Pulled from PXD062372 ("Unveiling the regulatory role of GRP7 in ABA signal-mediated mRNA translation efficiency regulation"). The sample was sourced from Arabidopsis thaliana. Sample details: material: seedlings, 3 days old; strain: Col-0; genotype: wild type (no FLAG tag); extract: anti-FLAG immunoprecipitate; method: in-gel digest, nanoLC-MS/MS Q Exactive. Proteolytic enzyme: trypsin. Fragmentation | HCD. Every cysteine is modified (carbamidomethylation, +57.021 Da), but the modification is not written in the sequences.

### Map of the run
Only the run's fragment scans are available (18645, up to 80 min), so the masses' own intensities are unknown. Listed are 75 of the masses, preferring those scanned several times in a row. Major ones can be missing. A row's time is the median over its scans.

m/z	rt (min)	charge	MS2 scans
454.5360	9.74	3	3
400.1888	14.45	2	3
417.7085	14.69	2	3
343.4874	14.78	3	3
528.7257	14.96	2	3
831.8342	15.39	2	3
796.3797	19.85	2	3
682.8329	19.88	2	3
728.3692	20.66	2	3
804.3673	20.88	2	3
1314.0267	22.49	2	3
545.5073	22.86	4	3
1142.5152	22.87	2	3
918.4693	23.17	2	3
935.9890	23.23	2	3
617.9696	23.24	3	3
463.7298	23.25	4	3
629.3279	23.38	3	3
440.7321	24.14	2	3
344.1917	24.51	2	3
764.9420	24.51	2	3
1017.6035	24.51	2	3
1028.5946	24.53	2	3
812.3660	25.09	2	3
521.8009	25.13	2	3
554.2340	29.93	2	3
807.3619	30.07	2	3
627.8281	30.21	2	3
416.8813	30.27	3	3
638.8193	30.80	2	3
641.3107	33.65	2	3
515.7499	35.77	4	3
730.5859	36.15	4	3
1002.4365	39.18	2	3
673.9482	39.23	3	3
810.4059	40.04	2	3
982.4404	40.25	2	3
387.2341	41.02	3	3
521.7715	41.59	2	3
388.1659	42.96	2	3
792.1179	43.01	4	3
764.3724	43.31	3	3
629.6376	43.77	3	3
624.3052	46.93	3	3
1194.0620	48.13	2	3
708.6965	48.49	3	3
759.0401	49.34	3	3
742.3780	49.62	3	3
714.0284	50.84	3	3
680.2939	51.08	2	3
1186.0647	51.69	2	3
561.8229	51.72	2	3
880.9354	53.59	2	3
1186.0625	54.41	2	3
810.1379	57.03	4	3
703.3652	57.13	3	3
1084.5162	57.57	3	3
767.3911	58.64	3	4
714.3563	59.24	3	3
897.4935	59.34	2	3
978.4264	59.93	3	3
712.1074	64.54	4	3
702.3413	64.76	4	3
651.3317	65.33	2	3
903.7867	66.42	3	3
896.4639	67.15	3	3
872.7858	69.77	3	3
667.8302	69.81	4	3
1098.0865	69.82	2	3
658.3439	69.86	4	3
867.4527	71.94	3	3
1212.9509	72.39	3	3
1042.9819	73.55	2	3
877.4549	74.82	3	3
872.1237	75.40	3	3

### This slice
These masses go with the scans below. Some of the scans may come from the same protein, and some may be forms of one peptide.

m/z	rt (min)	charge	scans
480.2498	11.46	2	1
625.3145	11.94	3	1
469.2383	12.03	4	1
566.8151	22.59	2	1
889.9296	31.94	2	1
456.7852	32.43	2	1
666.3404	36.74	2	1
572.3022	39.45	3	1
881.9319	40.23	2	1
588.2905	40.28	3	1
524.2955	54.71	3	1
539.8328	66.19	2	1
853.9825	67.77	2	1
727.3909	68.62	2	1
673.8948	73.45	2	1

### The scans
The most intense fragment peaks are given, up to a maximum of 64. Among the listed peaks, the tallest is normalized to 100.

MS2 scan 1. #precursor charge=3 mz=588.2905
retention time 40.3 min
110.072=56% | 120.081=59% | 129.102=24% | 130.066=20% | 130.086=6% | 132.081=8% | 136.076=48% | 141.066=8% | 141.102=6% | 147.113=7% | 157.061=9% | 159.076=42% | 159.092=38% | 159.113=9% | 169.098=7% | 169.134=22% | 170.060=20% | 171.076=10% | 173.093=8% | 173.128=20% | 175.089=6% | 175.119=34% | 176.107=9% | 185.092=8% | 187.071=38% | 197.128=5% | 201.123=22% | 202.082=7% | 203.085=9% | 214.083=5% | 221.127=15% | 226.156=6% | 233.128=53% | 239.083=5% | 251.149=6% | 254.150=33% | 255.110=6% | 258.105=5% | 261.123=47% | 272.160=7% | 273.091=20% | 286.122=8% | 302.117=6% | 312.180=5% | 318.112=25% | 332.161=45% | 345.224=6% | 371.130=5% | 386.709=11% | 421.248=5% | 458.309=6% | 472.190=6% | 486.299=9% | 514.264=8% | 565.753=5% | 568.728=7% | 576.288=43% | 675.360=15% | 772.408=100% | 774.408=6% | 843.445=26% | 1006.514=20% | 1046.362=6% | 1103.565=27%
Assignments: 110.07 = Imm-H, 136.08 = Imm-Y, 141.10 = int. AP-CO, 159.08 = a2, 169.10 = int. AP, 169.13 = int. PV-CO, 173.09 = int. AT, 173.13 = int. TV-CO, 175.09 = int. AM-CO, 175.12 = y1, 187.07 = b2, 197.13 = int. PV, 201.12 = int. TV, 203.09 = int. AM, 233.13 = int. PY-CO, 254.15 = int. ATV-H2O, 261.12 = int. PY, 272.16 = int. ATV, 312.18 = y2, 318.11 = b3, 332.16 = int. APY, 386.71 = y6^2, 472.19 = b5-H2O, 576.29 = y4, 675.36 = y5, 772.41 = y6, 843.45 = y7, 1006.51 = y8, 1103.57 = y9
Best match: DAMATVAPYAPVTYHR
Estimated confidence: high, 99%
Source protein: Peroxygenase 1 (PXG1, O81270)

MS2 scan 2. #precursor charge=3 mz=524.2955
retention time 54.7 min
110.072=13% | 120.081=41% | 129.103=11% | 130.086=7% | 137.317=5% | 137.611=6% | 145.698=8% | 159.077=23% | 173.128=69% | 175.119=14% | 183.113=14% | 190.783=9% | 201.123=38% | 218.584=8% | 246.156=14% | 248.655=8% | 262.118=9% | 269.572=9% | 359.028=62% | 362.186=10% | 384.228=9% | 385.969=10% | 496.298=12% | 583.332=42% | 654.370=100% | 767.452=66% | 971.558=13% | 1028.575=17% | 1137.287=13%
Assignments: 110.07 = Imm-H, 120.08 = Imm-F, 159.08 = int. TG, 173.13 = a2, 175.12 = y1, 183.11 = b2-H2O, 201.12 = b2, 246.16 = y2, 248.66 = y4^2, 262.12 = int. GGF, 384.23 = y7^2, 496.30 = y4, 583.33 = y5, 654.37 = y6, 767.45 = y7, 1028.58 = y10
Best match: ISITGAGGFIASHIAR
Estimated confidence: high, 99%
Source protein: GDP-mannose 3,5-epimerase (At5g28840, Q93VR3)

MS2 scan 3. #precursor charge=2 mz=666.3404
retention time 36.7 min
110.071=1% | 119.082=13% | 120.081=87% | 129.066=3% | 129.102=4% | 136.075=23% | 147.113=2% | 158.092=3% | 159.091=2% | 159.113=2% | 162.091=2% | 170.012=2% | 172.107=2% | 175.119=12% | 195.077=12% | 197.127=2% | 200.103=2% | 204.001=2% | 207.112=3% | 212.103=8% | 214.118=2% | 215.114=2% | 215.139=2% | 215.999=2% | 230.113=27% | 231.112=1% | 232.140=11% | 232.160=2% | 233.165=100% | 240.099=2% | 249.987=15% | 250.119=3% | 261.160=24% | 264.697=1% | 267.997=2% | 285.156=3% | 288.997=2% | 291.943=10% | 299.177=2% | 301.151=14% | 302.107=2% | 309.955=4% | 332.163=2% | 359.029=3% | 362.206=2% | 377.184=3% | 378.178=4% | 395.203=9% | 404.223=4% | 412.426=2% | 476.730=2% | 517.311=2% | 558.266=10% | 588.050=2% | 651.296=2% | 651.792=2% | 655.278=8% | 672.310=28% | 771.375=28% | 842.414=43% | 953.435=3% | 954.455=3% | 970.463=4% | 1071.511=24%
Assignments: 120.08 = Imm-F, 136.08 = Imm-Y, 158.09 = y1-NH3, 172.11 = int. QA-CO, 175.12 = y1, 197.13 = int. IT-H2O, 200.10 = int. QA, 212.10 = int. TQ-H2O, 214.12 = int. VN, 215.11 = y2-NH3, 215.14 = int. IT, 230.11 = int. TQ, 232.14 = y2, 233.17 = a2, 261.16 = b2, 285.16 = int. AVN, 301.15 = int. TQA, 362.21 = b3, 377.18 = int. VNY, 378.18 = y3-NH3, 395.20 = y3, 558.27 = y4, 655.28 = y5-NH3, 672.31 = y5, 771.38 = y6, 842.41 = y7, 953.44 = y8-NH3, 970.46 = y8, 1071.51 = y9
Best match: FITQAVNYYGR
Estimated confidence: high, 99%
Source protein: 11-beta-hydroxysteroid dehydrogenase-like 5 (HSD5, Q9T0G0)

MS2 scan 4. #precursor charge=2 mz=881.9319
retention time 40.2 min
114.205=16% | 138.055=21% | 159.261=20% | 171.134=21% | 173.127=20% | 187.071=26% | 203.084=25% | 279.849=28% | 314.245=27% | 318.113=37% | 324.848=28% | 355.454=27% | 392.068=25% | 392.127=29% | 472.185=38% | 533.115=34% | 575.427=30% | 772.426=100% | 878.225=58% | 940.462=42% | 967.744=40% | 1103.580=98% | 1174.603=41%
Same neutral mass as scan 1, in a different charge state and at about the same time. Recurring here: that scan's b2, b3 and y9.
Assignments: 187.07 = b2, 318.11 = b3, 472.19 = b5-H2O, 1103.58 = y9, 1174.60 = y10
Best match: DAMATVAPYAPVTYHR
Estimated confidence: fairly high, 90%
Source protein: Peroxygenase 1 (PXG1, O81270)

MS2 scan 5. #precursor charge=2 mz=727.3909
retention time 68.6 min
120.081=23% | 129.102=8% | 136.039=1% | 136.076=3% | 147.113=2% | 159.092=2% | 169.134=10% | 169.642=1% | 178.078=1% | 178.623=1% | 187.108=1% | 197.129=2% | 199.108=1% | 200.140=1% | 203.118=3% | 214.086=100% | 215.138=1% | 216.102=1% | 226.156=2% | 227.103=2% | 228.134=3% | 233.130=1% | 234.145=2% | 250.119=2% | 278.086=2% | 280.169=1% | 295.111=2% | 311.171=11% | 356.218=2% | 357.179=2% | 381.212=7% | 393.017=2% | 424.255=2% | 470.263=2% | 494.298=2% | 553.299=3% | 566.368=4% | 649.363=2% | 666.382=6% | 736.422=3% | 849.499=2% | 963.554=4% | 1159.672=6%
Assignments: 120.08 = Imm-F, 129.10 = y1-H2O, 147.11 = y1, 234.15 = y2, 295.11 = b2, 311.17 = int. PVN, 356.22 = int. LEL, 357.18 = int. NLE, 381.21 = y3, 424.26 = int. PVNL, 470.26 = int. NLEL, 494.30 = y4, 553.30 = int. PVNLE, 666.38 = int. PVNLEL, 736.42 = y6, 849.50 = y7, 963.55 = y8, 1159.67 = y10
Best match: FM[Oxidation]PVNLELIFSK
Estimated confidence: high, 99%
Source protein: Peroxygenase 1 (PXG1, O81270)

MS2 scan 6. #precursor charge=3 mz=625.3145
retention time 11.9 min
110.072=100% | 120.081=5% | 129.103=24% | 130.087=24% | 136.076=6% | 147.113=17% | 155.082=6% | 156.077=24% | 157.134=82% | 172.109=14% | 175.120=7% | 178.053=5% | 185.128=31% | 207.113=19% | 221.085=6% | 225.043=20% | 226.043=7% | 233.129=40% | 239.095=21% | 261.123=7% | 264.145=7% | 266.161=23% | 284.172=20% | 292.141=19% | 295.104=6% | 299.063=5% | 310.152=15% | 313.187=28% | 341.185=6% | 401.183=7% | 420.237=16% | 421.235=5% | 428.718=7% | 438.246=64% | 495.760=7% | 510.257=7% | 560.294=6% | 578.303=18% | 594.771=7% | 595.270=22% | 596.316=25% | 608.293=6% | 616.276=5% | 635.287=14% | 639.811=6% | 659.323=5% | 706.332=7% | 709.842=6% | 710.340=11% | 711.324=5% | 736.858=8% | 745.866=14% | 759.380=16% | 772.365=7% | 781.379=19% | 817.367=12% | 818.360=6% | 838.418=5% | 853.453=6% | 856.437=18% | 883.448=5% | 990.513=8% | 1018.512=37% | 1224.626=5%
Assignments: 110.07 = Imm-H, 129.10 = y1-H2O, 130.09 = y1-NH3, 136.08 = Imm-Y, 147.11 = y1, 155.08 = int. PG, 157.13 = a2, 185.13 = b2, 233.13 = int. PY-CO, 261.12 = int. PY, 266.16 = y2-H2O, 284.17 = y2, 292.14 = int. PGH, 313.19 = b3, 420.24 = y4-H2O, 428.72 = y8^2, 438.25 = y4, 596.32 = y6, 635.29 = int. PDREH, 639.81 = b11^2, 659.32 = b12-H2O^2, 709.84 = b13-H2O^2, 710.34 = b13-NH3^2, 736.86 = y13-H2O^2, 745.87 = y13^2, 759.38 = y7, 781.38 = y14^2, 838.42 = y8-H2O, 856.44 = y8, 990.51 = a9, 1018.51 = b9
Best match: ALQAPDREHPYGTPGHK
Estimated confidence: high, 99%
Source protein: Peroxygenase 1 (PXG1, O81270)

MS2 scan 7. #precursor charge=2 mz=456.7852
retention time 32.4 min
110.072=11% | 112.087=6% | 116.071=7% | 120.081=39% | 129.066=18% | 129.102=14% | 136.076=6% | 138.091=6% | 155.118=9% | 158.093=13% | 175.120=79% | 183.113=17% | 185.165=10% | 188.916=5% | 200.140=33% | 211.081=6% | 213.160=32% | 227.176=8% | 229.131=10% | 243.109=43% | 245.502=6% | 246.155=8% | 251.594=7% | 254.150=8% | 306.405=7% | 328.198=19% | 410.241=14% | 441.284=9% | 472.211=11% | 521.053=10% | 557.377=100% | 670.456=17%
Assignments: 112.09 = Imm-R-NH3, 129.07 = b2, 158.09 = y1-NH3, 175.12 = y1, 185.17 = int. LV-CO, 213.16 = int. LV, 229.13 = y2-NH3, 243.11 = b3, 246.16 = y2, 328.20 = y3-NH3, 441.28 = y4-NH3, 557.38 = y5, 670.46 = y6
Best match: GANLVLVAR
Estimated confidence: high, 98%
Source protein: 11-beta-hydroxysteroid dehydrogenase-like 5 (HSD5, Q9T0G0)

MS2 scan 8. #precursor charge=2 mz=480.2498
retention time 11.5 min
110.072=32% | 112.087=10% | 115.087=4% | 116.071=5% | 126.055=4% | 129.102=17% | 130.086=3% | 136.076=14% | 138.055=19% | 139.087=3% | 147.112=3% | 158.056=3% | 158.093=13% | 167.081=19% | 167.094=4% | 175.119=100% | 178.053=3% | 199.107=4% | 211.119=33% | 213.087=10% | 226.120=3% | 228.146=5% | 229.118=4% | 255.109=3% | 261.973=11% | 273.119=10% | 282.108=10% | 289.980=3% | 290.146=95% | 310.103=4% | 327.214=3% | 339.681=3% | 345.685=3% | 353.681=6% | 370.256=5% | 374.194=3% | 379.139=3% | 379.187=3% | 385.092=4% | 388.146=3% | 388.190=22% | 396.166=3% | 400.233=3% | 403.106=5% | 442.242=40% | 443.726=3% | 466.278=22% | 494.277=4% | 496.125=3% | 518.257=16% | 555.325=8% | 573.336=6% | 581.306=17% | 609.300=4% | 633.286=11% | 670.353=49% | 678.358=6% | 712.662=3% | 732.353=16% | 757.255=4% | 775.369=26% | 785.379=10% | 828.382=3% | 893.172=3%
Assignments: 112.09 = Imm-R-NH3, 158.09 = y1-NH3, 175.12 = y1, 211.12 = b2-NH3, 228.15 = b2, 229.12 = int. DL, 273.12 = y2-NH3, 290.15 = y2, 327.21 = b3, 388.15 = y3-NH3, 442.24 = b4, 518.26 = y4, 555.33 = b5, 633.29 = y5, 670.35 = b6, 732.35 = y6, 785.38 = b7
Best match: ARVDLDDR
Estimated confidence: high, 99%
Source protein: Peroxygenase 1 (PXG1, O81270)

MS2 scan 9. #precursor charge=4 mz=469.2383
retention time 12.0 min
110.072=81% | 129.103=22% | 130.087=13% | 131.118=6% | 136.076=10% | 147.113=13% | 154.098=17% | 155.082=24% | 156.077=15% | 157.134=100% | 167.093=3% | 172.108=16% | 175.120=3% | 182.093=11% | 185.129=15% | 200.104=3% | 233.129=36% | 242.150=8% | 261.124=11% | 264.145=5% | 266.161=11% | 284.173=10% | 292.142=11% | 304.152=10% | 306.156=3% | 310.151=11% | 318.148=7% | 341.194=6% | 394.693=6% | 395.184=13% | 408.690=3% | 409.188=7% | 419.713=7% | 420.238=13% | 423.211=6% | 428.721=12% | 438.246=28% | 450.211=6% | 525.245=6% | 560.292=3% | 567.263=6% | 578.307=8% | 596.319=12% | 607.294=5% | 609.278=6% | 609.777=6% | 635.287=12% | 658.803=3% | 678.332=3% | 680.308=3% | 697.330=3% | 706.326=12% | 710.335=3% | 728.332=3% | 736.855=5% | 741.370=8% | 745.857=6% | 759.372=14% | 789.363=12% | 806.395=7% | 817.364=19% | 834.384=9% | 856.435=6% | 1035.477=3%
The same neutral mass as scan 6, at another charge and at about the same time. Shared peaks include scan 6's b2, y1, y2, y4, y6, y8, y8^2 and y13^2.
Assignments: 110.07 = Imm-H, 129.10 = y1-H2O, 130.09 = y1-NH3, 136.08 = Imm-Y, 147.11 = y1, 155.08 = int. PG, 157.13 = a2, 172.11 = int. QA-CO, 185.13 = b2, 200.10 = int. QA, 233.13 = int. PY-CO, 242.15 = int. LQ, 261.12 = int. PY, 266.16 = y2-H2O, 284.17 = y2, 292.14 = int. PGH, 318.15 = int. PYG, 341.19 = y3, 419.71 = y8-H2O^2, 420.24 = y4-H2O, 423.21 = y15^4, 428.72 = y8^2, 438.25 = y4, 578.31 = y6-H2O, 596.32 = y6, 635.29 = int. PDREH, 697.33 = y12^2, 710.34 = b13-NH3^2, 736.86 = y13-H2O^2, 741.37 = y7-H2O, 745.86 = y13^2, 856.44 = y8
Best match: ALQAPDREHPYGTPGHK
Estimated confidence: high, 99%
Source protein: Peroxygenase 1 (PXG1, O81270)

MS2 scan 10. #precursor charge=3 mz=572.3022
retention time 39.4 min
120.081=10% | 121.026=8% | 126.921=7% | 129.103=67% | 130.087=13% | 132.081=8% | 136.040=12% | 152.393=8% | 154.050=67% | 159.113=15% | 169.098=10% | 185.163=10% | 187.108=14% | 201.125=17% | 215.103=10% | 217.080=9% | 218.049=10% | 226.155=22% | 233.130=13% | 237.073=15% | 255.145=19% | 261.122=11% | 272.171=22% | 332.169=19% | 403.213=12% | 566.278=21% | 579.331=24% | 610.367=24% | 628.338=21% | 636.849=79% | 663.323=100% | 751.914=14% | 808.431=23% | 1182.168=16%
Assignments: 187.11 = a2, 215.10 = b2, 226.16 = int. PK, 233.13 = int. PY-CO, 255.15 = y2-NH3, 261.12 = int. PY, 272.17 = y2, 332.17 = y5^2, 403.21 = y3, 566.28 = y4, 579.33 = y9^2, 628.34 = y10-NH3^2, 636.85 = y10^2, 663.32 = y5, 808.43 = y13^2
Best match: VDLDDRLPKPYMPR
Estimated confidence: high, 99%
Source protein: Peroxygenase 1 (PXG1, O81270)

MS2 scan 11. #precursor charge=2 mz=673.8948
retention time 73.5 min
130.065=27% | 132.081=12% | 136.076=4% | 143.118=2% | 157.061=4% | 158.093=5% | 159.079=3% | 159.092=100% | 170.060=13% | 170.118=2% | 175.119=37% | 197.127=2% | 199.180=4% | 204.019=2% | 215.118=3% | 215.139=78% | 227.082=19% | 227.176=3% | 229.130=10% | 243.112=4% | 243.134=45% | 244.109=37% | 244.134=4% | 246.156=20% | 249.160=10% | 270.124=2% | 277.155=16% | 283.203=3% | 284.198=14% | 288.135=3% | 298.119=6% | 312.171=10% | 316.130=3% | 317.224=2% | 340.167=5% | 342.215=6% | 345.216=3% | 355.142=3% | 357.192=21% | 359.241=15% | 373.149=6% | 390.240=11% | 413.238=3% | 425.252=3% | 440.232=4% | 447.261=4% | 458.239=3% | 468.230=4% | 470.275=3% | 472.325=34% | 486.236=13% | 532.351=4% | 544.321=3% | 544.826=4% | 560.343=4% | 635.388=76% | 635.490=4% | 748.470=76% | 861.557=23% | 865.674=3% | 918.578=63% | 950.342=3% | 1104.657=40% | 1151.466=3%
Assignments: 136.08 = Imm-Y, 158.09 = y1-NH3, 159.09 = Imm-W, 175.12 = y1, 199.18 = int. LL-CO, 215.14 = a2, 227.18 = int. LL, 229.13 = y2-NH3, 243.13 = b2, 244.11 = int. WG, 246.16 = y2, 249.16 = int. LY-CO, 277.16 = int. LY, 284.20 = int. GLL, 288.14 = int. EW-CO, 298.12 = int. EW-H2O, 316.13 = int. EW, 342.22 = y3-NH3, 355.14 = int. EWG-H2O, 357.19 = int. WGL, 359.24 = y3, 373.15 = int. EWG, 390.24 = int. LLY, 447.26 = int. GLLY, 458.24 = a4, 468.23 = b4-H2O, 470.28 = int. WGLL, 472.33 = y4, 486.24 = b4, 544.32 = y9-NH3^2, 635.39 = y5, 748.47 = y6, 861.56 = y7, 918.58 = y8, 1104.66 = y9
Best match: IEWGLLYLLAR
Estimated confidence: high, 99%
Source protein: Peroxygenase 1 (PXG1, O81270)

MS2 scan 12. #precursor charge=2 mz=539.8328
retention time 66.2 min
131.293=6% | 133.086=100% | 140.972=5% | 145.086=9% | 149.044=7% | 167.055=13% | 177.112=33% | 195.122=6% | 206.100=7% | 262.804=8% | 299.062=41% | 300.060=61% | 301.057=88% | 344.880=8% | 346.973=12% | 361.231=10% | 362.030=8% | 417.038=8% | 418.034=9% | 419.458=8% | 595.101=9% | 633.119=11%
Assignments: none
Best match: no reliable match

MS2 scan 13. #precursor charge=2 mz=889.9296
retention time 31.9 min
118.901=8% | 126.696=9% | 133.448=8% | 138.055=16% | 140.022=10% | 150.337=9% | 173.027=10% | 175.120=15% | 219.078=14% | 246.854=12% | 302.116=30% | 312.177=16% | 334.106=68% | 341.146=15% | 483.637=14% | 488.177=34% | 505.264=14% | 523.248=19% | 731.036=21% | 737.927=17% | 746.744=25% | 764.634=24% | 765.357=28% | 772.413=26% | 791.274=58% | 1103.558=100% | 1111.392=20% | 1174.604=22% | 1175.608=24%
Compared with scan 1, this peptide measures about 15.99 Da heavier. The peaks in common include that scan's y1, y2, y6 and y9. Shifted by that mass: that scan's b3 to 334.11.
Assignments: 175.12 = y1, 219.08 = int. AM[Oxidation], 312.18 = y2, 334.11 = b3, 341.15 = b4-CH4SO, 488.18 = b5-H2O, 772.41 = y6, 1103.56 = y9, 1174.60 = y10, 1175.61 = y10+i
Best match: DAM[Oxidation]ATVAPYAPVTYHR
Estimated confidence: fairly high, 90%
Source protein: Peroxygenase 1 (PXG1, O81270)

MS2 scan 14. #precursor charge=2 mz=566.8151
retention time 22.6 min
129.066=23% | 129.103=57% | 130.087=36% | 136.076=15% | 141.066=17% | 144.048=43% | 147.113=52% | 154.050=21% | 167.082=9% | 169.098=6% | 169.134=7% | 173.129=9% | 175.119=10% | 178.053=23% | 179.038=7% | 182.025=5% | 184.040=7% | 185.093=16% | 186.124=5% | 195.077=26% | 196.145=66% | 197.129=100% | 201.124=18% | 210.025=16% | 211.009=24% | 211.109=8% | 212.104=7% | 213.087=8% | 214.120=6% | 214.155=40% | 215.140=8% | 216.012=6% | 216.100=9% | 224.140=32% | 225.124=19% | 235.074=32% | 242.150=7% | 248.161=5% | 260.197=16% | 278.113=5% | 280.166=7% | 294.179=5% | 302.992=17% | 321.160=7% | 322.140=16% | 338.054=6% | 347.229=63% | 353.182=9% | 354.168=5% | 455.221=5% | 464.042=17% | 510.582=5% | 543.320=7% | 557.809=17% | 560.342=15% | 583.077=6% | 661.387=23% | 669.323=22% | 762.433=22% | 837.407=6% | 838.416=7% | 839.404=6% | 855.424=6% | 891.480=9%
Assignments: 129.10 = y1-H2O, 130.09 = y1-NH3, 147.11 = y1, 214.16 = a2, 224.14 = b2-H2O, 225.12 = b2-NH3, 242.15 = b2, 260.20 = y2, 347.23 = y3, 353.18 = b3-H2O, 354.17 = b3-NH3, 543.32 = y5-NH3, 557.81 = prec-H2O^2, 560.34 = y5, 661.39 = y6, 669.32 = b6-H2O, 762.43 = y7, 855.42 = b8-H2O, 891.48 = y8
Best match: QLETTNVSLK
Estimated confidence: high, 99%
Source protein: GDP-mannose 3,5-epimerase (At5g28840, Q93VR3)

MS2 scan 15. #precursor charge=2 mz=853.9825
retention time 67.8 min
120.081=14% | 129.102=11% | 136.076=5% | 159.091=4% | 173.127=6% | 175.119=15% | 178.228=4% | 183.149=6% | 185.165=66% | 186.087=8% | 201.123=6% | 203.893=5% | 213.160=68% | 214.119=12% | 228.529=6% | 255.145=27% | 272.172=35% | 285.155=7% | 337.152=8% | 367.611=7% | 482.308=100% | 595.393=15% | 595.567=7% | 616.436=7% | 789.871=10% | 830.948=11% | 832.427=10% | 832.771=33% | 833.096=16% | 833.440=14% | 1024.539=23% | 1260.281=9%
Assignments: 159.09 = Imm-W, 175.12 = y1, 185.17 = a2, 186.09 = int. NA, 213.16 = b2, 214.12 = int. VN, 255.15 = y2-NH3, 272.17 = y2, 285.16 = int. VNA, 482.31 = y4, 595.39 = y5
Best match: IVVNASVENWLPLPR
Estimated confidence: fairly high, 90%
Source protein: 11-beta-hydroxysteroid dehydrogenase-like 5 (HSD5, Q9T0G0)

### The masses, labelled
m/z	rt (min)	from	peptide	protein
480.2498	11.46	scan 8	ARVDLDDR	PXG1
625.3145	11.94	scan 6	ALQAPDREHPYGTPGHK	PXG1
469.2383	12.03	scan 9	ALQAPDREHPYGTPGHK	PXG1
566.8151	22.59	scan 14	QLETTNVSLK	At5g28840
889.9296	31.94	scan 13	DAM[Oxidation]ATVAPYAPVTYHR	PXG1
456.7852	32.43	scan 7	GANLVLVAR	HSD5
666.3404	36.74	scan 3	FITQAVNYYGR	HSD5
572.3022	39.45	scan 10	VDLDDRLPKPYMPR	PXG1
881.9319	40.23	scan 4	DAMATVAPYAPVTYHR	PXG1
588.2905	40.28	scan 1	DAMATVAPYAPVTYHR	PXG1
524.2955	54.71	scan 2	ISITGAGGFIASHIAR	At5g28840
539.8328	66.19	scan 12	not assigned	-
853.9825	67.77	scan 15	IVVNASVENWLPLPR	HSD5
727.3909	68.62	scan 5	FM[Oxidation]PVNLELIFSK	PXG1
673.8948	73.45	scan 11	IEWGLLYLLAR	PXG1

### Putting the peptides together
- Scans 1, 4, 5, 6, 8, 9, 10, 11 and 13: 6 peptides of Peroxygenase 1 (PXG1, O81270). These scans cover residues 11-26, 28-60, 151-162 and 197-207 of its 245 residues.
- Scans 2 and 14: 2 peptides of GDP-mannose 3,5-epimerase (At5g28840, Q93VR3). These scans cover residues 30-45 and 152-161 of its 377 residues.
- Scans 3, 7 and 15: 3 peptides of 11-beta-hydroxysteroid dehydrogenase-like 5 (HSD5, Q9T0G0). These scans cover residues 73-81, 117-127 and 181-195 of its 389 residues.